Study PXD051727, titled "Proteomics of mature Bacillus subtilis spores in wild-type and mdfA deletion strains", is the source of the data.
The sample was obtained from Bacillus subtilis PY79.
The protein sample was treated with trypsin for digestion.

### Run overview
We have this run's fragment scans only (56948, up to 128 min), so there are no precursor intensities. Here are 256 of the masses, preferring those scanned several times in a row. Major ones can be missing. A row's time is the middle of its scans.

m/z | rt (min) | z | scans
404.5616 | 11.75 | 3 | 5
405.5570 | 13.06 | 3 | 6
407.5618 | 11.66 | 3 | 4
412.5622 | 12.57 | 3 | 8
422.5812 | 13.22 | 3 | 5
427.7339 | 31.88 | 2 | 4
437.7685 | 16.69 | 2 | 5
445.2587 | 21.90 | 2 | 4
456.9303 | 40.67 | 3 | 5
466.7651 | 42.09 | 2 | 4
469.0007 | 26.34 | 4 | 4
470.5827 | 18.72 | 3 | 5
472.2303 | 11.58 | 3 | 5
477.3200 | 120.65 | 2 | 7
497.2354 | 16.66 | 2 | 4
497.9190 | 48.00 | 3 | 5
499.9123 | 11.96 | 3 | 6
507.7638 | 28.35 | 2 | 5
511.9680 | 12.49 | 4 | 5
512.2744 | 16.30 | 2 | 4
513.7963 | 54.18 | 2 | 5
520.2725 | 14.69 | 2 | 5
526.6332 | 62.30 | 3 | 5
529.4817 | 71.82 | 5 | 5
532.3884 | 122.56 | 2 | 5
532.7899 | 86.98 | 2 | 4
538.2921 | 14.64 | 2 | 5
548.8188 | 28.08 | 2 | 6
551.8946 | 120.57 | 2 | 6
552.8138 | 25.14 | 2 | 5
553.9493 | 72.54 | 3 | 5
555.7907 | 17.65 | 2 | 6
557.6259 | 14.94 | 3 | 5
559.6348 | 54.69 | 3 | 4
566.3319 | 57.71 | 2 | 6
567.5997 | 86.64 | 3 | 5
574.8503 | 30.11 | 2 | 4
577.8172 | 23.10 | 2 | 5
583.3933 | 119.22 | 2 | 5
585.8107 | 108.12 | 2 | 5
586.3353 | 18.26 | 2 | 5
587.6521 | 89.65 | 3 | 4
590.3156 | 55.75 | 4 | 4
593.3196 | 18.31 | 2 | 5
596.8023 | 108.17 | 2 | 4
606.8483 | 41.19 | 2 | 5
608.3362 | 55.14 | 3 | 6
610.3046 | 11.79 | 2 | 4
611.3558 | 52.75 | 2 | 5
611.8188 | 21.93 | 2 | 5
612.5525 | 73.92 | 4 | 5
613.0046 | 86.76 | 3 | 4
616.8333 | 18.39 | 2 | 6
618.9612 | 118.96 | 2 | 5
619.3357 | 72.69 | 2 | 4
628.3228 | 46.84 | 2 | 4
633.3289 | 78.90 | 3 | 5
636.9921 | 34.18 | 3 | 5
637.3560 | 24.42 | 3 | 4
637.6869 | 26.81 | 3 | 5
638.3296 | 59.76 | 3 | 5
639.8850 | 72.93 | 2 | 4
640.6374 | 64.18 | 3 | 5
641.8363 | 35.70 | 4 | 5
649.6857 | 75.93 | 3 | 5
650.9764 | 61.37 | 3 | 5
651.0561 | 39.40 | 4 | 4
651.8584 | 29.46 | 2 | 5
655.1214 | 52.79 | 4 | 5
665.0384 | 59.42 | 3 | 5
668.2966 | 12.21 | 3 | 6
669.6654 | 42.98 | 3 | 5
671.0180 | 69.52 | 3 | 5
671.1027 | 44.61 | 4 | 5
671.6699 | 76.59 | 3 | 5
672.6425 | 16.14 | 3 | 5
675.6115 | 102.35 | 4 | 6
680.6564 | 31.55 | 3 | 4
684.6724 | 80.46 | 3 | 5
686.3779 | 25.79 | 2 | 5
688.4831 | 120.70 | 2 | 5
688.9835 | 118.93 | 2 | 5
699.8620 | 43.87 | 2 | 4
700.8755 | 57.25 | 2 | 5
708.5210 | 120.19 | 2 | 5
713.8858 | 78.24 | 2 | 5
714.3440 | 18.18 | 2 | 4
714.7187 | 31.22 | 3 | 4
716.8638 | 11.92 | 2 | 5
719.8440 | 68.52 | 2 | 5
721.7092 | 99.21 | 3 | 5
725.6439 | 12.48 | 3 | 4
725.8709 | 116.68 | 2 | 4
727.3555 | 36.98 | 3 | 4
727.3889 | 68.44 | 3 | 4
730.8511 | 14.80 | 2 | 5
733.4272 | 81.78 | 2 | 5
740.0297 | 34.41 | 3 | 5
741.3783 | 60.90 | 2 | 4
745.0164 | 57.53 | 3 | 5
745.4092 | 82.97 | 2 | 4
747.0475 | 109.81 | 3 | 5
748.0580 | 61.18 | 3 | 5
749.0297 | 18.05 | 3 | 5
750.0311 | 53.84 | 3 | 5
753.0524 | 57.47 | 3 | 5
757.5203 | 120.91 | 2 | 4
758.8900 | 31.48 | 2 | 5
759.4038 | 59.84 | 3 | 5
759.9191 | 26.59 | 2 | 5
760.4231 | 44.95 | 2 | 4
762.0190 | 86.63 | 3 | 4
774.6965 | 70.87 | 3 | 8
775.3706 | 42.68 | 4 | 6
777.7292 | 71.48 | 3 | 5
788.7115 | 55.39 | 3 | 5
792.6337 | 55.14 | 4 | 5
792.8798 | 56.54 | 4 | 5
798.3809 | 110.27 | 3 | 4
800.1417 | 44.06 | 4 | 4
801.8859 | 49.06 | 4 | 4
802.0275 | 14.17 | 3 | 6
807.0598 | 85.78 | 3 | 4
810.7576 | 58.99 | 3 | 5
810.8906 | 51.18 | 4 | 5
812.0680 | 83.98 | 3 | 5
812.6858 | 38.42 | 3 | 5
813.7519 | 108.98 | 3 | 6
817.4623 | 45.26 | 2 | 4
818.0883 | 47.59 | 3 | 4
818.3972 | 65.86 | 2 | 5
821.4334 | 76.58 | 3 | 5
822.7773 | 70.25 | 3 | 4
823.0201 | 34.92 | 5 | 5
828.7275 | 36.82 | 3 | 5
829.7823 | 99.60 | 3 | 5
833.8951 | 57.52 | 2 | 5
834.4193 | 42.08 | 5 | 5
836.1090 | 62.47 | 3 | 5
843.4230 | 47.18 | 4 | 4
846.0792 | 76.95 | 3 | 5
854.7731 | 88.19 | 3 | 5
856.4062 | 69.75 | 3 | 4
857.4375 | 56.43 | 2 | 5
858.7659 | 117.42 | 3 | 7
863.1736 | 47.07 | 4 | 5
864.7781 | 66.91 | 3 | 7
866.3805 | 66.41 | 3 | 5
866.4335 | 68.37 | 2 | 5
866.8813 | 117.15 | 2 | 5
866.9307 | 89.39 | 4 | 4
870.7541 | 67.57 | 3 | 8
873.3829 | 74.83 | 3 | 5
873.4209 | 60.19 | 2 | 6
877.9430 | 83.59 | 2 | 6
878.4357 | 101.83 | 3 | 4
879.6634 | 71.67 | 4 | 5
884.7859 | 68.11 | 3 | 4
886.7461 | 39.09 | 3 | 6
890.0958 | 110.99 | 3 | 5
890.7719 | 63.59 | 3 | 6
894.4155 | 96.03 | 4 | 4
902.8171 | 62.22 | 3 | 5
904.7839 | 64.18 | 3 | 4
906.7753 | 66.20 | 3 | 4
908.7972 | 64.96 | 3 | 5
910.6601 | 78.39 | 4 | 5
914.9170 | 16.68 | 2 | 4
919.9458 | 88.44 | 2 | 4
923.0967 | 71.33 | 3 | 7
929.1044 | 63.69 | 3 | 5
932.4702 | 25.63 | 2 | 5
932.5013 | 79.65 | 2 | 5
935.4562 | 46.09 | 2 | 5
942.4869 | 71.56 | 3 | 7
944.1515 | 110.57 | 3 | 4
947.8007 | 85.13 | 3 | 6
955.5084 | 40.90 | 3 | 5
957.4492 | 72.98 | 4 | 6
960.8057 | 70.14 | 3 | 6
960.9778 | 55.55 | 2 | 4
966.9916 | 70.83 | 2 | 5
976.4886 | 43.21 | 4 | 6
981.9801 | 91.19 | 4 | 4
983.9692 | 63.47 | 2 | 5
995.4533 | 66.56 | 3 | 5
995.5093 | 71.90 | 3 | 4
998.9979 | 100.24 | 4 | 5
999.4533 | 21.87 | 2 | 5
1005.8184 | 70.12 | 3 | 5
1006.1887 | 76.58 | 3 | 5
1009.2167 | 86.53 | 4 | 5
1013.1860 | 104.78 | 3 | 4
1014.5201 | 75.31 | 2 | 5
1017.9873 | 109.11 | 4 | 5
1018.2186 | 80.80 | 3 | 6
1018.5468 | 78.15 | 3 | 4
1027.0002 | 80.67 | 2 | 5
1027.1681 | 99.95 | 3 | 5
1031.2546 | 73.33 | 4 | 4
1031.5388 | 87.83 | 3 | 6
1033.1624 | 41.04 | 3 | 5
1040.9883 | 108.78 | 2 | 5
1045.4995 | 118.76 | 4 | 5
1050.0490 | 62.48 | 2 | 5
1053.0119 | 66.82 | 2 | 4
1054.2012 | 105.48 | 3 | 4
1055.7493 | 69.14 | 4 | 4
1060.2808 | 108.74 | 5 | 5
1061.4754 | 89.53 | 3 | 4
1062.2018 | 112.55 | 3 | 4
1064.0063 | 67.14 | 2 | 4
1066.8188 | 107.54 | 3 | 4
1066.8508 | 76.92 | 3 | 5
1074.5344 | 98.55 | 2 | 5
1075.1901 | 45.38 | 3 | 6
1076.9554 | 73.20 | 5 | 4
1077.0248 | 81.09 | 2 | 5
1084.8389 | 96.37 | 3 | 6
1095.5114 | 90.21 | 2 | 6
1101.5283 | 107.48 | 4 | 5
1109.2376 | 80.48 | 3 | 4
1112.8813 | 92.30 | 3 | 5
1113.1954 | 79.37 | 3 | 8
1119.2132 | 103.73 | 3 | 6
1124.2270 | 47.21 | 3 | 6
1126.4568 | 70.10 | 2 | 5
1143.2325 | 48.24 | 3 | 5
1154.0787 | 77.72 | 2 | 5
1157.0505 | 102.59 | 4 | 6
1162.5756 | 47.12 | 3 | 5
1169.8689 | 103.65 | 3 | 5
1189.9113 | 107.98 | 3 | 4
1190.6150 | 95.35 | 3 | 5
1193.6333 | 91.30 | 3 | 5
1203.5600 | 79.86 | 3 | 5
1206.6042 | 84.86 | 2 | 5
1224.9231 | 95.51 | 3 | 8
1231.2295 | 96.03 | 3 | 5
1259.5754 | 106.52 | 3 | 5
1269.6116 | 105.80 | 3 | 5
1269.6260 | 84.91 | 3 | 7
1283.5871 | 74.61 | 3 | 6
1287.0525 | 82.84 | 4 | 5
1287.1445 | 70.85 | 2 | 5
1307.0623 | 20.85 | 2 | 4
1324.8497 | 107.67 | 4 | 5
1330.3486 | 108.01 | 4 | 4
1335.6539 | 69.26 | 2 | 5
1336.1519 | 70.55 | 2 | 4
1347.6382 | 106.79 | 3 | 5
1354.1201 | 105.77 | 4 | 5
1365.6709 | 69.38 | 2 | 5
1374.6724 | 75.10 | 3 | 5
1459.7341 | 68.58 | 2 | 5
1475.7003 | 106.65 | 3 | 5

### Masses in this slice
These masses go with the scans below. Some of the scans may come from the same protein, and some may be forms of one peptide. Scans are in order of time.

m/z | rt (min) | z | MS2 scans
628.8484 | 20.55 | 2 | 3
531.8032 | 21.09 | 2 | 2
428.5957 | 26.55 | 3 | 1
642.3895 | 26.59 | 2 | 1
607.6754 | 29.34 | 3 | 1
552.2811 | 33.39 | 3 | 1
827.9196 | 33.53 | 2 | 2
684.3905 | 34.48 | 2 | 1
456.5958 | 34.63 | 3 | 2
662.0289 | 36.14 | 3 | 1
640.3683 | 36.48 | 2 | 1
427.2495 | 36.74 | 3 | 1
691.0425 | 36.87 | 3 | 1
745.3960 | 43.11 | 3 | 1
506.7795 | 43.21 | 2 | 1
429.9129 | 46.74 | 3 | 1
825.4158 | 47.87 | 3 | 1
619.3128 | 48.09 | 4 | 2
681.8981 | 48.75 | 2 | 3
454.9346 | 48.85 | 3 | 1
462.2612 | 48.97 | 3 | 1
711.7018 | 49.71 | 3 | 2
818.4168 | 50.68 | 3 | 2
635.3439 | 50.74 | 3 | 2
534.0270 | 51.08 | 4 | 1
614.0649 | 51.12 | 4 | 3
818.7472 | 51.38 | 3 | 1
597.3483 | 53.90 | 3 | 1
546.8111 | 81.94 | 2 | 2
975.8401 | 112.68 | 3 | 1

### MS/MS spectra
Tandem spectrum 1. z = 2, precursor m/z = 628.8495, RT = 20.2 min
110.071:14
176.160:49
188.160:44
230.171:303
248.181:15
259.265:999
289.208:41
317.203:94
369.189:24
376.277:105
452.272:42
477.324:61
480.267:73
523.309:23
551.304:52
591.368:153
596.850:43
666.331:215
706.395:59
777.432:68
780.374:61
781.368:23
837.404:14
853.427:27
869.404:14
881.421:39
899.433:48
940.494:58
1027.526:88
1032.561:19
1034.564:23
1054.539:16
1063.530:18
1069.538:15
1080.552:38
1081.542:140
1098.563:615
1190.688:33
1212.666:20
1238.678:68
ID: [+229.1629]-SYADNTK[+229.1629], probability 99%
Protein: Spore coat protein E (cotE, P14016)
Peak labels: 376.277 [y1]; 477.324 [y2]; 591.368 [y3]; 706.395 [y4]; 777.432 [y5]; 940.494 [y6]; 317.203 [b1]; 480.267 [b2]; 551.304 [b3]; 666.331 [b4]; 780.374 [b5]; 881.421 [b6]; 289.208 [a1]; 452.272 [a2]; 523.309 [a3]; 853.427 [a6]; 230.171 [whole tag]

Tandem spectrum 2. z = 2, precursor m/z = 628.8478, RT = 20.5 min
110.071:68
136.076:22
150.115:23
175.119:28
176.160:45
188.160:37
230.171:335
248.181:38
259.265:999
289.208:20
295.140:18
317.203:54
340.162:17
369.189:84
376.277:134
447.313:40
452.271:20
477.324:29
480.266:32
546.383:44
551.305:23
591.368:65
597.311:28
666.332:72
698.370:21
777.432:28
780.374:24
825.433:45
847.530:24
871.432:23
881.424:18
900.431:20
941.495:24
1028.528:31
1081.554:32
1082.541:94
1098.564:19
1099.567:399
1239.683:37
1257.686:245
The same precursor as scan 1 and at about the same time. Recurring here: scan 1's b3, b4, b5, b6, y1, y2, y3 and y5.
ID: [+229.1629]-SYADNTK[+229.1629], probability 99%
Protein: Spore coat protein E (cotE, P14016)
Peak labels: 376.277 [y1]; 477.324 [y2]; 591.368 [y3]; 777.432 [y5]; 317.203 [b1]; 480.266 [b2]; 551.305 [b3]; 666.332 [b4]; 780.374 [b5]; 881.424 [b6]; 289.208 [a1]; 452.271 [a2]; 136.076 [Y immonium]; 230.171 [whole tag]

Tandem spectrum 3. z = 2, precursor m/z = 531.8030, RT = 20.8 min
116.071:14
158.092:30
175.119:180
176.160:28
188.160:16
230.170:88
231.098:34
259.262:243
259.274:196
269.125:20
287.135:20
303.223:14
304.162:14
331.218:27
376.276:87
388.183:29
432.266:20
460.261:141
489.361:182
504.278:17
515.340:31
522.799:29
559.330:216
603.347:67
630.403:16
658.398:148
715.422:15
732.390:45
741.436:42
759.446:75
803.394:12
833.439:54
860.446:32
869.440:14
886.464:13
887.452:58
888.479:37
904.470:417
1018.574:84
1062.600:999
ID: [+229.1629]-TEVVTER, probability 99%
Protein: Spore coat protein E (cotE, P14016)
Peak labels: 175.119 [y1]; 304.162 [y2]; 504.278 [y4]; 603.347 [y5]; 732.390 [y6]; 331.218 [b1]; 460.261 [b2]; 559.330 [b3]; 658.398 [b4]; 759.446 [b5]; 158.092 [y1-NH3]; 287.135 [y2-NH3]; 388.183 [y3-NH3]; 741.436 [b5-H2O]; 303.223 [a1]; 432.266 [a2]; 630.403 [a4]; 522.799 [p-H2O++]; 1062.600 [p]; 230.170 [whole tag]

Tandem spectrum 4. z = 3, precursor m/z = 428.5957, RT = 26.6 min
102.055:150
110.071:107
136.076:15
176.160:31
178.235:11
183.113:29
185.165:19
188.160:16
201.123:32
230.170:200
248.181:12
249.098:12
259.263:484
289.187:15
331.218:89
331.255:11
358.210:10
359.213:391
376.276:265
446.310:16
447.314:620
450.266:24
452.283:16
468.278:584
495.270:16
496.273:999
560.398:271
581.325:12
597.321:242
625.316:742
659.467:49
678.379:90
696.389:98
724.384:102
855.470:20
ID: [+229.1629]-EHEVIAK[+229.1629], probability 99%
Protein: Spore coat protein E (cotE, P14016)
Peak labels: 376.276 [y1]; 447.314 [y2]; 560.398 [y3]; 659.467 [y4]; 359.213 [b1]; 496.273 [b2]; 625.316 [b3]; 724.384 [b4]; 331.218 [a1]; 468.278 [a2]; 597.321 [a3]; 696.389 [a4]; 102.055 [E immonium]; 110.071 [H immonium]; 230.170 [whole tag]

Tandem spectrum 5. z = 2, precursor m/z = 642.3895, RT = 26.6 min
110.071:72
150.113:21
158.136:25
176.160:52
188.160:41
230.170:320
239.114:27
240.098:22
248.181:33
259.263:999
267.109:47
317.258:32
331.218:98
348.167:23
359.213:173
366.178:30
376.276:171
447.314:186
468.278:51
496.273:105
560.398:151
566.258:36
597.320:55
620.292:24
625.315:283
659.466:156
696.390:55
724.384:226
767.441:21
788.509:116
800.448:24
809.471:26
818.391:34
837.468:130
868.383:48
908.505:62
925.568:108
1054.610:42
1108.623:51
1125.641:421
Same neutral mass as scan 4, in a different charge state and at about the same time. The peaks in common include that scan's b1, b2, b3, b4, y1, y2, y3 and y4.
ID: [+229.1629]-EHEVIAK[+229.1629], probability 99%
Protein: Spore coat protein E (cotE, P14016)
Peak labels: 376.276 [y1]; 447.314 [y2]; 560.398 [y3]; 659.466 [y4]; 788.509 [y5]; 925.568 [y6]; 359.213 [b1]; 496.273 [b2]; 625.315 [b3]; 724.384 [b4]; 837.468 [b5]; 908.505 [b6]; 331.218 [a1]; 468.278 [a2]; 597.320 [a3]; 696.390 [a4]; 809.471 [a5]; 239.114 [int(HE-CO)]; 267.109 [int(HE)]; 348.167 [int(HEV-H2O)]; 366.178 [int(HEV)]; 110.071 [H immonium]; 230.170 [whole tag]

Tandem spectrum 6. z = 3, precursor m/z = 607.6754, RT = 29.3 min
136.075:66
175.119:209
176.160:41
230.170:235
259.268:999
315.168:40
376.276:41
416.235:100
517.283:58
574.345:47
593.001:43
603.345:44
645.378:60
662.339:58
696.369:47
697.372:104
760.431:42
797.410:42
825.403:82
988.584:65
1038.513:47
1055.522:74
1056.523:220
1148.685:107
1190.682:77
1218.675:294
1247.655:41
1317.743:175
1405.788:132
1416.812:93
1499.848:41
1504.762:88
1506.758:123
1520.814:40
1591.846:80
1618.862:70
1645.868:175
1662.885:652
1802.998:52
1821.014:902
Against scan 3, this peptide measures about 758.41 Da heavier. Shared peaks include that scan's y1 and y5. Moved by the same mass: scan 3's b2 to 1218.675 (b7 here), b3 to 1317.743 (b8 here), b4 to 1416.812 (b9 here).
ID: [+229.1629]-ADNTK[+229.1629]TEVVTER, probability 98%
Protein: Spore coat protein E (cotE, P14016)
Peak labels: 175.119 [y1]; 603.345 [y5]; 1405.788 [y10]; 1520.814 [y11]; 416.235 [b2]; 988.584 [b5]; 1218.675 [b7]; 1317.743 [b8]; 1416.812 [b9]; 1499.848 [b10-H2O]; 1190.682 [a7]; 1821.014 [p]; 230.170 [whole tag]

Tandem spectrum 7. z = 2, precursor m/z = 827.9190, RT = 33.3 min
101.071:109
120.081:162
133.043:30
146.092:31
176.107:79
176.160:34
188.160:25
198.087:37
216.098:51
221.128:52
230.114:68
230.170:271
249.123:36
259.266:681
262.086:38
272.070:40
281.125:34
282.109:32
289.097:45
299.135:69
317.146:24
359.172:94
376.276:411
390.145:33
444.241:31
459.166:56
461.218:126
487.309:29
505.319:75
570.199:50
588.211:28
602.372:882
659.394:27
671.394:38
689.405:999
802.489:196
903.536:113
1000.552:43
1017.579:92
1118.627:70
ID: FTQC[+57.0215]TNTISPEK[+229.1629], probability 99%
Protein: Spore coat protein E (cotE, P14016)
Peak labels: 376.276 [y1]; 505.319 [y2]; 602.372 [y3]; 689.405 [y4]; 802.489 [y5]; 903.536 [y6]; 1017.579 [y7]; 1118.627 [y8]; 249.123 [b2]; 487.309 [y2-H2O]; 671.394 [y4-H2O]; 1000.552 [y7-NH3]; 359.172 [b3-H2O]; 221.128 [a2]; 198.087 [int(TN-H2O)]; 216.098 [int(TN)]; 230.114 [int(TQ)]; 262.086 [int(C[+57.0215]T)]; 289.097 [int(QC[+57.0215])]; 299.135 [int(TNT-H2O)]; 317.146 [int(TNT)]; 390.145 [int(TQC[+57.0215])]; 101.071 [Q immonium]; 120.081 [F immonium]; 133.043 [C(cam) immonium]; 230.170 [whole tag]

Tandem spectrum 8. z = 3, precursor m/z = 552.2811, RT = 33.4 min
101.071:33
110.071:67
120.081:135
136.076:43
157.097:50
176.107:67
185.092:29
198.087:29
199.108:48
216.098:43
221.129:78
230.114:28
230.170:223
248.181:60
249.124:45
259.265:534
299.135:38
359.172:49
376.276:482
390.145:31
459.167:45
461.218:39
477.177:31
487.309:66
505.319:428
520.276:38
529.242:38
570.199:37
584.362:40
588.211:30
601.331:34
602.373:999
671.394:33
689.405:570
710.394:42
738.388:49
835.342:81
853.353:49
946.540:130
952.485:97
Same neutral mass as scan 7, at another charge and at about the same time. Shared peaks include that scan's b2, y1, y2, y3 and y4.
ID: FTQC[+57.0215]TNTISPEK[+229.1629], probability 99%
Protein: Spore coat protein E (cotE, P14016)
Peak labels: 376.276 [y1]; 505.319 [y2]; 602.373 [y3]; 689.405 [y4]; 249.124 [b2]; 853.353 [b7]; 487.309 [y2-H2O]; 584.362 [y3-H2O]; 671.394 [y4-H2O]; 359.172 [b3-H2O]; 835.342 [b7-H2O]; 221.129 [a2]; 157.097 [int(SP-CO)]; 185.092 [int(SP)]; 198.087 [int(TN-H2O)]; 216.098 [int(TN)]; 230.114 [int(TQ)]; 390.145 [int(TQC[+57.0215])]; 477.177 [int(C[+57.0215]TNT)]; 101.071 [Q immonium]; 120.081 [F immonium]; 230.170 [whole tag]

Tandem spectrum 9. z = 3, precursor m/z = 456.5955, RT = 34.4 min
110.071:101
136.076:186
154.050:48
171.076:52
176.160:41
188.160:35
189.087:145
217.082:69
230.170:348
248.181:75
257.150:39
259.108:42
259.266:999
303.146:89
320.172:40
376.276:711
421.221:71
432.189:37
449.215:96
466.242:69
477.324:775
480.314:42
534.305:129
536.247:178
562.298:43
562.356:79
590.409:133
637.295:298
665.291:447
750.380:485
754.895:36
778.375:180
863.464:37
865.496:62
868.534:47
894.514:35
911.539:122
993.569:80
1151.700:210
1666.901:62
ID: SEYREIITK[+229.1629], probability 99%
Protein: Spore coat protein E (cotE, P14016)
Peak labels: 376.276 [y1]; 477.324 [y2]; 590.409 [y3]; 1151.700 [y7]; 217.082 [b2]; 536.247 [b4]; 665.291 [b5]; 778.375 [b6]; 189.087 [a2]; 637.295 [a5]; 750.380 [a6]; 320.172 [int(YR)]; 449.215 [int(EYR)]; 562.298 [int(YREI)]; 136.076 [Y immonium]; 230.170 [whole tag]

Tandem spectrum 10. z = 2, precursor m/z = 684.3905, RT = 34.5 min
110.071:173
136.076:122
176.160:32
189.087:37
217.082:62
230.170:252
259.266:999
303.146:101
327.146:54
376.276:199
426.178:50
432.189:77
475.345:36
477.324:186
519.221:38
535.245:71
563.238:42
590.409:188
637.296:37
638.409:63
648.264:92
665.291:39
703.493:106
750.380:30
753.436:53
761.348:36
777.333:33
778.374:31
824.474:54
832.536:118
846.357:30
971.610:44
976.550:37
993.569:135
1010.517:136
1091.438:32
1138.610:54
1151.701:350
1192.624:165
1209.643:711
The same neutral mass as scan 9, at another charge and at about the same time. Recurring here: that scan's b2, b5, b6, y1, y2, y3 and y7.
ID: SEYREIITK[+229.1629], probability 99%
Protein: Spore coat protein E (cotE, P14016)
Peak labels: 376.276 [y1]; 477.324 [y2]; 590.409 [y3]; 703.493 [y4]; 832.536 [y5]; 1151.701 [y7]; 217.082 [b2]; 665.291 [b5]; 778.374 [b6]; 971.610 [y6-NH3]; 519.221 [b4-NH3]; 648.264 [b5-NH3]; 761.348 [b6-NH3]; 189.087 [a2]; 637.296 [a5]; 750.380 [a6]; 136.076 [Y immonium]; 230.170 [whole tag]

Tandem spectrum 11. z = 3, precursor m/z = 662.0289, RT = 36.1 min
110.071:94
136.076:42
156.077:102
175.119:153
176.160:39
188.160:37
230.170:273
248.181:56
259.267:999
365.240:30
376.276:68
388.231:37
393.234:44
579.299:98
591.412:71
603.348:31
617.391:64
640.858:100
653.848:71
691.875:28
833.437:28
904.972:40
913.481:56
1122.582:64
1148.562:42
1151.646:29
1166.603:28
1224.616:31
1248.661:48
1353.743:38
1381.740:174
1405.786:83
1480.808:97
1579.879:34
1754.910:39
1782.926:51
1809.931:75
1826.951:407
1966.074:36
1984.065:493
Compared with scan 6, this peptide measures about 163.06 Da heavier. Shared peaks include scan 6's y1, y5 and y10. Moved by the same mass: that scan's b2 to 579.299 (b3 here), b5 to 1151.646 (b6 here), b7 to 1381.740 (b8 here), b8 to 1480.808 (b9 here), b9 to 1579.879 (b10 here).
ID: [+229.1629]-YADNTK[+229.1629]TEVVTER, probability 99%
Protein: Spore coat protein E (cotE, P14016)
Peak labels: 175.119 [y1]; 603.348 [y5]; 833.437 [y7]; 1405.786 [y10]; 393.234 [b1]; 579.299 [b3]; 1151.646 [b6]; 1381.740 [b8]; 1480.808 [b9]; 1579.879 [b10]; 365.240 [a1]; 1353.743 [a8]; 1984.065 [p]; 136.076 [Y immonium]; 230.170 [whole tag]

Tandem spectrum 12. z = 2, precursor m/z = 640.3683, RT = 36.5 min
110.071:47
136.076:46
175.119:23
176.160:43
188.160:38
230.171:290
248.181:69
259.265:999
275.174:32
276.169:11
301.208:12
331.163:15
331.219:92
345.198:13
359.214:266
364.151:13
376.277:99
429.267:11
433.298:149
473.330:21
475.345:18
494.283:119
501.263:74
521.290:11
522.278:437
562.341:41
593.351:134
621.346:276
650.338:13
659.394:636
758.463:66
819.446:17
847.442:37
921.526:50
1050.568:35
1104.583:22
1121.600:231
ID: [+229.1629]-EYVPEGK[+229.1629], probability 99%
Protein: Aryl-phospho-beta-D-glucosidase BglC (bglC, P42403)
Peak labels: 376.277 [y1]; 433.298 [y2]; 562.341 [y3]; 659.394 [y4]; 758.463 [y5]; 921.526 [y6]; 359.214 [b1]; 522.278 [b2]; 621.346 [b3]; 847.442 [b5]; 331.219 [a1]; 494.283 [a2]; 593.351 [a3]; 819.446 [a5]; 136.076 [Y immonium]; 230.171 [whole tag]

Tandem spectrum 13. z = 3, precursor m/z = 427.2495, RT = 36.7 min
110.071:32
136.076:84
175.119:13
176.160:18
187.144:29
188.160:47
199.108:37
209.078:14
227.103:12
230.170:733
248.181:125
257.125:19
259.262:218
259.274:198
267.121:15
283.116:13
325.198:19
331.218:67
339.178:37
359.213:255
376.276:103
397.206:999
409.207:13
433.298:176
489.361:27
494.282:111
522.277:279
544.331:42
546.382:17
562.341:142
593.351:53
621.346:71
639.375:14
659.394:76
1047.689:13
The same neutral mass as scan 12, in a different charge state and at about the same time. The peaks in common include scan 12's b1, b2, b3, y1, y2, y3 and y4.
ID: [+229.1629]-EYVPEGK[+229.1629], probability 99%
Protein: Aryl-phospho-beta-D-glucosidase BglC (bglC, P42403)
Peak labels: 376.276 [y1]; 433.298 [y2]; 562.341 [y3]; 659.394 [y4]; 359.213 [b1]; 522.277 [b2]; 621.346 [b3]; 544.331 [y3-H2O]; 331.218 [a1]; 494.282 [a2]; 593.351 [a3]; 136.076 [Y immonium]; 230.170 [whole tag]

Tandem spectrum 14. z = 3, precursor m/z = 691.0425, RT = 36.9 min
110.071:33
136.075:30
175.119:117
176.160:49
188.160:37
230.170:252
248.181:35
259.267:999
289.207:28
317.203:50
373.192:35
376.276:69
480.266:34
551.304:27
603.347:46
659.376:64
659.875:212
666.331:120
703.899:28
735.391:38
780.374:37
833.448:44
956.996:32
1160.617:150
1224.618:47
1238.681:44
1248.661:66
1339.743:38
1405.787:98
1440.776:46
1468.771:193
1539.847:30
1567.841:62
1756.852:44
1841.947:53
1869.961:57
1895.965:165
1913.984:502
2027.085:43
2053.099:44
Relative to scan 11, this peptide measures about 87.04 Da heavier. Shared peaks include that scan's y1, y5 and y10. Moved by the same mass: scan 11's b1 to 480.266 (b2 here), b3 to 666.331 (b4 here), b6 to 1238.681 (b7 here), b8 to 1468.771 (b9 here), b9 to 1567.841 (b10 here).
ID: [+229.1629]-SYADNTK[+229.1629]TEVVTER, probability 99%
Protein: Spore coat protein E (cotE, P14016)
Peak labels: 175.119 [y1]; 603.347 [y5]; 1405.787 [y10]; 317.203 [b1]; 480.266 [b2]; 551.304 [b3]; 666.331 [b4]; 780.374 [b5]; 1238.681 [b7]; 1468.771 [b9]; 1567.841 [b10]; 289.207 [a1]; 1440.776 [a9]; 1539.847 [a10]; 136.075 [Y immonium]; 230.170 [whole tag]

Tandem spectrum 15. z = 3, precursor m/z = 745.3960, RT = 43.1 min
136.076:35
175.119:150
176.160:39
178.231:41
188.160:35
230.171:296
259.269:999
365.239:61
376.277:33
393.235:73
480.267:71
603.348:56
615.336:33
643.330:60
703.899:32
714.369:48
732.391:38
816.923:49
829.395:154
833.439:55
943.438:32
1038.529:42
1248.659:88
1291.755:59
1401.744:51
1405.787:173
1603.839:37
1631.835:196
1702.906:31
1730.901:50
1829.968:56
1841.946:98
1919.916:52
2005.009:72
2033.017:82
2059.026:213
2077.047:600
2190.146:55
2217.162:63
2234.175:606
Against scan 14, this peptide measures about 163.06 Da heavier. The peaks in common include that scan's y1, y5 and y10. Shifted by that mass: scan 14's b1 to 480.267 (b2 here), b2 to 643.330 (b3 here), b3 to 714.369 (b4 here), b4 to 829.395 (b5 here), b5 to 943.438 (b6 here).
ID: [+229.1629]-YSYADNTK[+229.1629]TEVVTER, probability 99%
Protein: Spore coat protein E (cotE, P14016)
Peak labels: 175.119 [y1]; 603.348 [y5]; 732.391 [y6]; 833.439 [y7]; 1291.755 [y9]; 1405.787 [y10]; 1841.946 [y14]; 393.235 [b1]; 480.267 [b2]; 643.330 [b3]; 714.369 [b4]; 829.395 [b5]; 943.438 [b6]; 1401.744 [b8]; 1631.835 [b10]; 1730.901 [b11]; 1829.968 [b12]; 365.239 [a1]; 615.336 [a3]; 1603.839 [a10]; 1702.906 [a11]; 2234.175 [p]; 136.076 [Y immonium]; 230.171 [whole tag]

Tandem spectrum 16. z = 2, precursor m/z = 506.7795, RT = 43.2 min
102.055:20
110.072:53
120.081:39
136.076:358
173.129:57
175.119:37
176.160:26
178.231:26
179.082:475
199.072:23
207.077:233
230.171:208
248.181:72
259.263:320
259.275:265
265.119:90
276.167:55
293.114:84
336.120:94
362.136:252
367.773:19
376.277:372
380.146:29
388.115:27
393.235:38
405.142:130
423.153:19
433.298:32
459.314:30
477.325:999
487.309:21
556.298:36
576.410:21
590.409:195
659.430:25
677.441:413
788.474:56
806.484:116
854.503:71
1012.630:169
ID: unknown

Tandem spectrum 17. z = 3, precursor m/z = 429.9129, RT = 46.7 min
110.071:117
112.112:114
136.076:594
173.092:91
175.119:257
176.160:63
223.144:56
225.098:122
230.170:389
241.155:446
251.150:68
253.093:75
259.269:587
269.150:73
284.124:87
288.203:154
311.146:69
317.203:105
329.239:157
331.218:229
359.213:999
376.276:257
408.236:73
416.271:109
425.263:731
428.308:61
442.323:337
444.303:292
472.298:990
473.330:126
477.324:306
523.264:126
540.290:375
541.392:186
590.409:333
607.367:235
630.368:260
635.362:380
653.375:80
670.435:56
ID: [+229.1629]-ELYIN[+0.9840]HLR, probability 99%
Protein: Probable 3-hydroxyacyl-CoA dehydrogenase (fadN, O32178)
Peak labels: 175.119 [y1]; 288.203 [y2]; 425.263 [y3]; 540.290 [y4]; 653.375 [y5]; 359.213 [b1]; 472.298 [b2]; 635.362 [b3]; 408.236 [y3-NH3]; 523.264 [y4-NH3]; 331.218 [a1]; 444.303 [a2]; 607.367 [a3]; 225.098 [int(N[+0.9840]H-CO)]; 251.150 [int(HL)]; 253.093 [int(N[+0.9840]H)]; 110.071 [H immonium]; 136.076 [Y immonium]; 230.170 [whole tag]

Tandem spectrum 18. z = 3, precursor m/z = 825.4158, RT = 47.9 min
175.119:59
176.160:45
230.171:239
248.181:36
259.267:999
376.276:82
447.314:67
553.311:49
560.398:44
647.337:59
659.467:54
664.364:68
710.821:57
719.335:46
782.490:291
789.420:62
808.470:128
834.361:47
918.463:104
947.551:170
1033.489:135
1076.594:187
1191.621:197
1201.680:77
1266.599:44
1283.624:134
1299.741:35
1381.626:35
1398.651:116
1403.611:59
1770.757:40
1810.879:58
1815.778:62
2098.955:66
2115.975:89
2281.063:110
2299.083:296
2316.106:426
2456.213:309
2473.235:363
Compared with scan 4, this peptide measures about 1190.46 Da heavier. The peaks in common include scan 4's y1, y2, y3 and y4. Moved by the same mass: scan 4's b3 to 1815.778 (b12 here).
ID: [+229.1629]-YRDNNYLDDEHEVIAK[+229.1629] with a sodium ion in place of a proton (+21.982 Da) (unlocalised), probability 90%
Protein: Spore coat protein E (cotE, P14016)
Peak labels: 376.276 [y1]; 447.314 [y2]; 560.398 [y3]; 659.467 [y4]; 947.551 [y6]; 1076.594 [y7]; 1191.621 [y8]; 1810.879 [y13]; 664.364 [b3]; 1283.624 [b8]; 1398.651 [b9]; 1815.778 [b12]; 2098.955 [b15]; 647.337 [b3-NH3]; 1266.599 [b8-NH3]; 1381.626 [b9-NH3]; 230.171 [whole tag]

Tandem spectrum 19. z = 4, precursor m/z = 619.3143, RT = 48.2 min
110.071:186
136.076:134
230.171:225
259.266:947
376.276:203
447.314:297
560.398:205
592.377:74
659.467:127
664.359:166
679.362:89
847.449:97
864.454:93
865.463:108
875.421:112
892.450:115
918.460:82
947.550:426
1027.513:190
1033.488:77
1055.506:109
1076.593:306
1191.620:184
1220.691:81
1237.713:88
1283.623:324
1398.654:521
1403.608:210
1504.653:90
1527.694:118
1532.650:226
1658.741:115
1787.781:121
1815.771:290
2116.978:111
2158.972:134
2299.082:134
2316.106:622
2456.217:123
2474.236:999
ID: not identified

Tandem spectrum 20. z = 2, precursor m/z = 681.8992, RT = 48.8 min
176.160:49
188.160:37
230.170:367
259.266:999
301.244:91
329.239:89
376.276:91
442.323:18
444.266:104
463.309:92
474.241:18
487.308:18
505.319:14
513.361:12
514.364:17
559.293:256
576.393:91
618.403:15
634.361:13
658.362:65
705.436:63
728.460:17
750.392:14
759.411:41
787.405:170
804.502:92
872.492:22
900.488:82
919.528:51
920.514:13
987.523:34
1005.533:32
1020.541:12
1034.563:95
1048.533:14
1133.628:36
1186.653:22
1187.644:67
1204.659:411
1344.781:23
ID: [+229.1629]-VDDVELSK[+229.1629], probability 99%
Protein: ATP-dependent Clp protease ATP-binding subunit ClpX (clpX, P50866)
Peak labels: 376.276 [y1]; 463.309 [y2]; 576.393 [y3]; 705.436 [y4]; 804.502 [y5]; 919.528 [y6]; 1034.563 [y7]; 329.239 [b1]; 444.266 [b2]; 559.293 [b3]; 658.362 [b4]; 787.405 [b5]; 900.488 [b6]; 987.523 [b7]; 301.244 [a1]; 759.411 [a5]; 872.492 [a6]; 230.170 [whole tag]

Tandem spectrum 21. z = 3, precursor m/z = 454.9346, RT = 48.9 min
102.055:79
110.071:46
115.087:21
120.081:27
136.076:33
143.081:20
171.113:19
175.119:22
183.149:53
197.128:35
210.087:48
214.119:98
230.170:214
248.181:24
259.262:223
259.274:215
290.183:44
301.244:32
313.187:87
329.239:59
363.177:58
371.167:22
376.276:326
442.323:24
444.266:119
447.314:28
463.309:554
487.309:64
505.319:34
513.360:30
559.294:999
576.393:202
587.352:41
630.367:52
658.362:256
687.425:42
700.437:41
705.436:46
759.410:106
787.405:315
The same neutral mass as scan 20, at another charge and at about the same time. Shared peaks include scan 20's b2, b3, b4, b5, y1, y2, y3 and y4.
ID: [+229.1629]-VDDVELSK[+229.1629], probability 99%
Protein: ATP-dependent Clp protease ATP-binding subunit ClpX (clpX, P50866)
Peak labels: 376.276 [y1]; 463.309 [y2]; 576.393 [y3]; 705.436 [y4]; 329.239 [b1]; 444.266 [b2]; 559.294 [b3]; 658.362 [b4]; 787.405 [b5]; 687.425 [y4-H2O]; 301.244 [a1]; 630.367 [a4]; 759.410 [a5]; 102.055 [E immonium]; 230.170 [whole tag]

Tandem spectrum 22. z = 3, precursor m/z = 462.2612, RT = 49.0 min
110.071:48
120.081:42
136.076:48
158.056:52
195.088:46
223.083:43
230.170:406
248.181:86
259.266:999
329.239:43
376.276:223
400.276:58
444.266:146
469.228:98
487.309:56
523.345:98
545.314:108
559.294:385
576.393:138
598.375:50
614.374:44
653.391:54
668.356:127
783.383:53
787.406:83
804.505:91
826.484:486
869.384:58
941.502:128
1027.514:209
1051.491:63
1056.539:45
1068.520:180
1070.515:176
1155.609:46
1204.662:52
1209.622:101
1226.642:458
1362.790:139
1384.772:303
Compared with scan 20, this peptide measures about 21.98 Da heavier. The peaks in common include that scan's b1, b2, b3, y1 and y3. Shifted by that mass: scan 20's y5 to 826.484, y7 to 1056.539.
ID: [+229.1629]-VDDVELSK[+229.1629] and a sodium ion in place of a proton (+21.982 Da), position not fixed by the fragments, probability 90%
Protein: ATP-dependent Clp protease ATP-binding subunit ClpX (clpX, P50866)
Peak labels: 376.276 [y1]; 576.393 [y3]; 826.484 [y5]; 1056.539 [y7]; 329.239 [b1]; 444.266 [b2]; 559.294 [b3]; 1384.772 [p]; 230.170 [whole tag]

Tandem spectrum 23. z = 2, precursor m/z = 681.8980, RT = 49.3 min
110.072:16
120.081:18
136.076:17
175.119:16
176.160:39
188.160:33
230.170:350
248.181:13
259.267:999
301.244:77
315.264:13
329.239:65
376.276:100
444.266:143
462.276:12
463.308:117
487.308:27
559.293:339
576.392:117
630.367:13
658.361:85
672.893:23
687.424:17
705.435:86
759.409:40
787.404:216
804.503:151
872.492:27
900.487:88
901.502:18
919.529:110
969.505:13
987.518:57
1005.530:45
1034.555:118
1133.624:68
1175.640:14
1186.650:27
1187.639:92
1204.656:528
The same neutral mass as scan 21, at another charge and at about the same time. Recurring here: scan 21's b2, b3, b4, b5, y1, y2, y3 and y4.
ID: [+229.1629]-VDDVELSK[+229.1629], probability 99%
Protein: ATP-dependent Clp protease ATP-binding subunit ClpX (clpX, P50866)
Peak labels: 376.276 [y1]; 463.308 [y2]; 576.392 [y3]; 705.435 [y4]; 804.503 [y5]; 919.529 [y6]; 1034.555 [y7]; 329.239 [b1]; 444.266 [b2]; 559.293 [b3]; 658.361 [b4]; 787.404 [b5]; 900.487 [b6]; 987.518 [b7]; 687.424 [y4-H2O]; 969.505 [b7-H2O]; 301.244 [a1]; 630.367 [a4]; 759.409 [a5]; 872.492 [a6]; 672.893 [p-H2O++]; 230.170 [whole tag]

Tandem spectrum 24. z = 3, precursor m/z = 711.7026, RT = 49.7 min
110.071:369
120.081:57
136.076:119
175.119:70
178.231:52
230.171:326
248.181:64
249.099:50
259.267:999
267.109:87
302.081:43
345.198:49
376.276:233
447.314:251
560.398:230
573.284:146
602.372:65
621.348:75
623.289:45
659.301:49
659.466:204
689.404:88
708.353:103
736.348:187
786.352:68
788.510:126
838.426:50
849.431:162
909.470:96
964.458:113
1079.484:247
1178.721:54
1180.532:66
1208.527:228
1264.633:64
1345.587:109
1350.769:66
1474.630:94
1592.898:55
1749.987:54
Relative to scan 4, the neutral mass is about 849.32 Da heavier. Shared peaks include that scan's y1, y2, y3 and y4. Moved by the same mass: scan 4's b1 to 1208.527 (b8 here), b2 to 1345.587 (b9 here), b3 to 1474.630 (b10 here).
ID: [+229.1629]-DNNYLDDEHEVIAK[+229.1629], probability 99%
Protein: Spore coat protein E (cotE, P14016)
Peak labels: 376.276 [y1]; 447.314 [y2]; 560.398 [y3]; 659.466 [y4]; 788.510 [y5]; 345.198 [b1]; 573.284 [b3]; 736.348 [b4]; 849.431 [b5]; 964.458 [b6]; 1079.484 [b7]; 1208.527 [b8]; 1345.587 [b9]; 1474.630 [b10]; 708.353 [a4]; 1180.532 [a8]; 249.099 [int(EH-H2O)]; 267.109 [int(EH)]; 110.071 [H immonium]; 136.076 [Y immonium]; 230.171 [whole tag]

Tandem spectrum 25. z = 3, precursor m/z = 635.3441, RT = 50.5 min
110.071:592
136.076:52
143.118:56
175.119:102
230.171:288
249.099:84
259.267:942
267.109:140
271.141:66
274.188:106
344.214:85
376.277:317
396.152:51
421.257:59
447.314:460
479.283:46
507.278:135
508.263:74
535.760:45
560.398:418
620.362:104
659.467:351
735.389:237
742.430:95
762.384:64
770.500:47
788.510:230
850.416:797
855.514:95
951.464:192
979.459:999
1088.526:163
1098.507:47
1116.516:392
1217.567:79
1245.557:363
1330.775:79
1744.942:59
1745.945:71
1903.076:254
Relative to scan 24, the neutral mass is about 229.08 Da lighter. The peaks in common include that scan's y1, y2, y3, y4 and y5. Shifted by that mass: that scan's b3 to 344.214 (b1 here), b4 to 507.278 (b2 here), b5 to 620.362 (b3 here), b6 to 735.389 (b4 here), b7 to 850.416 (b5 here).
ID: [+229.1629]-NYLDDEHEVIAK[+229.1629], probability 99%
Protein: Spore coat protein E (cotE, P14016)
Peak labels: 376.277 [y1]; 447.314 [y2]; 560.398 [y3]; 659.467 [y4]; 788.510 [y5]; 344.214 [b1]; 507.278 [b2]; 620.362 [b3]; 735.389 [b4]; 850.416 [b5]; 979.459 [b6]; 1116.516 [b7]; 1245.557 [b8]; 770.500 [y5-H2O]; 1098.507 [b7-H2O]; 479.283 [a2]; 951.464 [a6]; 1088.526 [a7]; 1217.567 [a8]; 249.099 [int(EH-H2O)]; 267.109 [int(EH)]; 396.152 [int(EHE)]; 110.071 [H immonium]; 136.076 [Y immonium]; 230.171 [whole tag]

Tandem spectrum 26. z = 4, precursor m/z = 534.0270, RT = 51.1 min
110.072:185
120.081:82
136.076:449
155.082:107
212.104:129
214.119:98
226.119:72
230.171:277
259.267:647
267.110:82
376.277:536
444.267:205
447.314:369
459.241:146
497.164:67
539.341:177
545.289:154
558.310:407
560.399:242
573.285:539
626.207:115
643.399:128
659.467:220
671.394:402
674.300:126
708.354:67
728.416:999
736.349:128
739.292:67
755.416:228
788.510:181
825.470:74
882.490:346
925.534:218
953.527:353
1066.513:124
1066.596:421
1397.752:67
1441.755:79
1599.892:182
The same neutral mass as scan 24, in a different charge state. Recurring here: that scan's b3, b4, y1, y2, y3, y4 and y5.
ID: [+229.1629]-DNNYLDDEHEVIAK[+229.1629], probability 99%
Protein: Spore coat protein E (cotE, P14016)
Peak labels: 376.277 [y1]; 447.314 [y2]; 560.399 [y3]; 659.467 [y4]; 788.510 [y5]; 1397.752 [y10]; 459.241 [b2]; 573.285 [b3]; 736.349 [b4]; 545.289 [a3]; 708.354 [a4]; 497.164 [int(DDEH)]; 110.072 [H immonium]; 136.076 [Y immonium]; 230.171 [whole tag]

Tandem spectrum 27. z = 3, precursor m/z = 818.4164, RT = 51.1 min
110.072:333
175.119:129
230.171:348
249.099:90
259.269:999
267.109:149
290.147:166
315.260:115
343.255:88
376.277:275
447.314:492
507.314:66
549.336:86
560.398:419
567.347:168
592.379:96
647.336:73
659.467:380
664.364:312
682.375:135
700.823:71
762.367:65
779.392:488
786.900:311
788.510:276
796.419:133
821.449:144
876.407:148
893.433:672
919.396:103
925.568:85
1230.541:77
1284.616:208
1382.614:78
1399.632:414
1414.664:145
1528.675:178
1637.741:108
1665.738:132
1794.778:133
Relative to scan 18, the neutral mass is about 21.00 Da lighter. The peaks in common include scan 18's b3, y1, y2, y3 and y4. Moved by the same mass: scan 18's b12 to 1794.778.
ID: [+229.1629]-YRDN[+0.9840]NYLDDEHEVIAK[+229.1629], probability 98%
Protein: Spore coat protein E (cotE, P14016)
Peak labels: 376.277 [y1]; 447.314 [y2]; 560.398 [y3]; 659.467 [y4]; 788.510 [y5]; 925.568 [y6]; 549.336 [b2]; 664.364 [b3]; 779.392 [b4]; 893.433 [b5]; 1284.616 [b8]; 1399.632 [b9]; 1528.675 [b10]; 1665.738 [b11]; 1794.778 [b12]; 647.336 [b3-NH3]; 762.367 [b4-NH3]; 876.407 [b5-NH3]; 1382.614 [b9-NH3]; 1637.741 [a11]; 249.099 [int(EH-H2O)]; 267.109 [int(EH)]; 110.072 [H immonium]; 230.171 [whole tag]

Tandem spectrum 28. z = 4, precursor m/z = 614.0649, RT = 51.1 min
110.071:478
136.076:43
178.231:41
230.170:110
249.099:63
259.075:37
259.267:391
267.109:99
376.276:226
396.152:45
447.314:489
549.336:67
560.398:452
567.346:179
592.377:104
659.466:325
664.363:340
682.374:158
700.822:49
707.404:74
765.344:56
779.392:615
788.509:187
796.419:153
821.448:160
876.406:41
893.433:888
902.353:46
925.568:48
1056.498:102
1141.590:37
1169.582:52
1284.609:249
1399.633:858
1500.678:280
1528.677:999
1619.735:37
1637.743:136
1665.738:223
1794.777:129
Same neutral mass as scan 27, at another charge and at about the same time. Recurring here: that scan's b11, b12, y1, y2, y3, y4, y5 and y6.
ID: [+229.1629]-YRDN[+0.9840]NYLDDEHEVIAK[+229.1629], probability 85% / [+229.1629]-YRDNN[+0.9840]YLDDEHEVIAK[+229.1629], probability 10%
Protein: Spore coat protein E (cotE, P14016)
Peak labels (first sequence): 376.276 [y1]; 447.314 [y2]; 560.398 [y3]; 659.466 [y4]; 788.509 [y5]; 925.568 [y6]; 549.336 [b2]; 664.363 [b3]; 779.392 [b4]; 893.433 [b5]; 1056.498 [b6]; 1169.582 [b7]; 1284.609 [b8]; 1399.633 [b9]; 1528.677 [b10]; 1665.738 [b11]; 1794.777 [b12]; 876.406 [b5-NH3]; 1141.590 [a7]; 1500.678 [a10]; 1637.743 [a11]; 249.099 [int(EH-H2O)]; 267.109 [int(EH)]; 396.152 [int(EHE)]; 110.071 [H immonium]; 136.076 [Y immonium]; 230.170 [whole tag]

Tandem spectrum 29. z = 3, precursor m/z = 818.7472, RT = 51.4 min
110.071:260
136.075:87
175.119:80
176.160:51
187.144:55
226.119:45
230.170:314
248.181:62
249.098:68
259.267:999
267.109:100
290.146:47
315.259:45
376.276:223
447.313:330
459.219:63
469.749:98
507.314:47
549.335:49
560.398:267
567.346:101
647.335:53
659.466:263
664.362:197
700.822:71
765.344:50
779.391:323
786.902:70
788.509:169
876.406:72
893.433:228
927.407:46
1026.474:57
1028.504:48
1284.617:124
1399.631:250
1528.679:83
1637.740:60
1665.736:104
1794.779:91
ID: [+229.1629]-YRDN[+0.9840]NYLDDEHEVIAK[+229.1629] isolated at M+1, probability 80% / [+229.1629]-YRDNN[+0.9840]YLDDEHEVIAK[+229.1629] isolated at M+1, probability 10%
Protein: Spore coat protein E (cotE, P14016)
Peak labels (first sequence): 376.276 [y1]; 447.313 [y2]; 560.398 [y3]; 659.466 [y4]; 788.509 [y5]; 549.335 [b2]; 664.362 [b3]; 779.391 [b4]; 893.433 [b5]; 1284.617 [b8]; 1399.631 [b9]; 1528.679 [b10]; 1665.736 [b11]; 1794.779 [b12]; 647.335 [b3-NH3]; 876.406 [b5-NH3]; 1637.740 [a11]; 249.098 [int(EH-H2O)]; 267.109 [int(EH)]; 110.071 [H immonium]; 136.075 [Y immonium]; 230.170 [whole tag]

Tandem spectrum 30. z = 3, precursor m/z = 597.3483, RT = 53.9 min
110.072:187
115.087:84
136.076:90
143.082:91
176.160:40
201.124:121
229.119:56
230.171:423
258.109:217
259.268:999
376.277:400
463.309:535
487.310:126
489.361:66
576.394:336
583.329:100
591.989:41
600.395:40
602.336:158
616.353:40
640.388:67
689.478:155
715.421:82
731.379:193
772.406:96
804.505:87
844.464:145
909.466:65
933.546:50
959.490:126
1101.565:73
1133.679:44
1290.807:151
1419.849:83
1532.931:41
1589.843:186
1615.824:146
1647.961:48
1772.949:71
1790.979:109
ID: AADLEK[+229.1629]EDLLSK[+229.1629], probability 99%
Protein: ATP-dependent Clp protease ATP-binding subunit ClpX (clpX, P50866)
Peak labels: 376.277 [y1]; 463.309 [y2]; 576.394 [y3]; 689.478 [y4]; 804.505 [y5]; 933.546 [y6]; 1290.807 [y7]; 1419.849 [y8]; 1532.931 [y9]; 1647.961 [y10]; 143.082 [b2]; 258.109 [b3]; 1101.565 [b8]; 115.087 [a2]; 600.395 [int(LEK[+229.1629])]; 602.336 [int(K[+229.1629]ED)]; 616.353 [int(EK[+229.1629]E)]; 715.421 [int(DLEK[+229.1629])]; 731.379 [int(EK[+229.1629]ED)]; 230.171 [whole tag]

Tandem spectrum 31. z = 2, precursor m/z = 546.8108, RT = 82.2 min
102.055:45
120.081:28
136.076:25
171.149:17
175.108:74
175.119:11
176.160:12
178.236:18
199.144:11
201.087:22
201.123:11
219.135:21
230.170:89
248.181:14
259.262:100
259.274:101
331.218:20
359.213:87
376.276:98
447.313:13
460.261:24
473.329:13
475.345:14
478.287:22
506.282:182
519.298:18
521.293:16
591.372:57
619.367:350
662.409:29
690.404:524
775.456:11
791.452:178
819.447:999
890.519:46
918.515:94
ID: [+229.1629]-EFLAEVVG, probability 98%
Protein: Spore coat protein E (cotE, P14016)
Peak labels: 175.108 [y2]; 359.213 [b1]; 506.282 [b2]; 619.367 [b3]; 690.404 [b4]; 819.447 [b5]; 918.515 [b6]; 331.218 [a1]; 478.287 [a2]; 591.372 [a3]; 662.409 [a4]; 791.452 [a5]; 890.519 [a6]; 171.149 [int(VV-CO)]; 199.144 [int(VV)]; 201.087 [int(AE)]; 102.055 [E immonium]; 120.081 [F immonium]; 230.170 [whole tag]

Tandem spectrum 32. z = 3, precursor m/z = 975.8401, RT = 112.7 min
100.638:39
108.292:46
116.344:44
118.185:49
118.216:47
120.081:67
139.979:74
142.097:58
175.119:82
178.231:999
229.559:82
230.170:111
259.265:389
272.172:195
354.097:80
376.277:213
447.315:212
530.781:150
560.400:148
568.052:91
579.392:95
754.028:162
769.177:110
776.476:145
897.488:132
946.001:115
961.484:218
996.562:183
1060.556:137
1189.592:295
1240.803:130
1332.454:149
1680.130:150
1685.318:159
ID: [+229.1629]-M[+15.9949]LELDNVELEFEEEALSEIAK[+229.1629], probability 90%
Protein: ATP-dependent Clp protease ATP-binding subunit ClpX (clpX, P50866)
Peak labels: 376.277 [y1]; 447.315 [y2]; 560.400 [y3]; 776.476 [y5]; 961.484 [b6]; 1060.556 [b7]; 1189.592 [b8]; 897.488 [b6-CH4SO]; 996.562 [b7-CH4SO]; 120.081 [F immonium]; 230.170 [whole tag]

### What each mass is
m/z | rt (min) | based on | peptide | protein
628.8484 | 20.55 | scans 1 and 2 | [+229.1629]-SYADNTK[+229.1629] | cotE
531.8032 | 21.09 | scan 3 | [+229.1629]-TEVVTER | cotE
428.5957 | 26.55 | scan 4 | [+229.1629]-EHEVIAK[+229.1629] | cotE
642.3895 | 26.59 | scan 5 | [+229.1629]-EHEVIAK[+229.1629] | cotE
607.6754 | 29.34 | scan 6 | [+229.1629]-ADNTK[+229.1629]TEVVTER | cotE
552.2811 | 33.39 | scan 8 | FTQC[+57.0215]TNTISPEK[+229.1629] | cotE
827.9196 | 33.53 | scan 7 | FTQC[+57.0215]TNTISPEK[+229.1629] | cotE
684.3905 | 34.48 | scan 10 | SEYREIITK[+229.1629] | cotE
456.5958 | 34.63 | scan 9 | SEYREIITK[+229.1629] | cotE
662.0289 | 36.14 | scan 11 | [+229.1629]-YADNTK[+229.1629]TEVVTER | cotE
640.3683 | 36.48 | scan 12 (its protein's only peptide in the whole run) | [+229.1629]-EYVPEGK[+229.1629] | bglC (rests on one peptide)
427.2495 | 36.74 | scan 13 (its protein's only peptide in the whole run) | [+229.1629]-EYVPEGK[+229.1629] | bglC (rests on one peptide)
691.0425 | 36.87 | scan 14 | [+229.1629]-SYADNTK[+229.1629]TEVVTER | cotE
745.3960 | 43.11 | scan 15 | [+229.1629]-YSYADNTK[+229.1629]TEVVTER | cotE
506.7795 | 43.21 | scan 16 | unknown | -
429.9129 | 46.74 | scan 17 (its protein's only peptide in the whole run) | [+229.1629]-ELYIN[+0.9840]HLR | fadN (rests on one peptide)
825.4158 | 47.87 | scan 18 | [+229.1629]-YRDNNYLDDEHEVIAK[+229.1629] with a sodium ion in place of a proton (+21.982 Da) (unlocalised) | cotE
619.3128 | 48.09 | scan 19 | unknown | -
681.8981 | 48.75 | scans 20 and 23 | [+229.1629]-VDDVELSK[+229.1629] | clpX
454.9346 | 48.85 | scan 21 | [+229.1629]-VDDVELSK[+229.1629] | clpX
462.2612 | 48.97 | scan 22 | [+229.1629]-VDDVELSK[+229.1629] with a sodium ion in place of a proton (+21.982 Da) (unlocalised) | clpX
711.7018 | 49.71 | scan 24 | [+229.1629]-DNNYLDDEHEVIAK[+229.1629] | cotE
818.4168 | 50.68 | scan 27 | [+229.1629]-YRDN[+0.9840]NYLDDEHEVIAK[+229.1629] | cotE
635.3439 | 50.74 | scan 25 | [+229.1629]-NYLDDEHEVIAK[+229.1629] | cotE
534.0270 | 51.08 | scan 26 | [+229.1629]-DNNYLDDEHEVIAK[+229.1629] | cotE
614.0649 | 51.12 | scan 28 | [+229.1629]-YRDN[+0.9840]NYLDDEHEVIAK[+229.1629] (site uncertain) | cotE
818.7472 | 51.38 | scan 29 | [+229.1629]-YRDN[+0.9840]NYLDDEHEVIAK[+229.1629] isolated at M+1 (uncertain) | cotE
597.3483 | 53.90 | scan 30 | AADLEK[+229.1629]EDLLSK[+229.1629] | clpX
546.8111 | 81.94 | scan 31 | [+229.1629]-EFLAEVVG | cotE
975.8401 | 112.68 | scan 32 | [+229.1629]-M[+15.9949]LELDNVELEFEEEALSEIAK[+229.1629] | clpX

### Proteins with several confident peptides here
- Scans 1, 2, 3, 4, 5, 6, 7, 8, 9, 10, 11, 14, 15, 18, 24, 25, 26, 27, 28, 29 and 31: 13 peptides of Spore coat protein E (cotE, P14016). These scans cover residues 2-10, 19-30, 66-80, 91-106 and 132-139 of its 181 residues.
- Scans 20, 21, 22, 23, 30 and 32: 3 peptides of ATP-dependent Clp protease ATP-binding subunit ClpX (clpX, P50866). These scans cover residues 102-109, 272-283 and 334-354 of its 420 residues.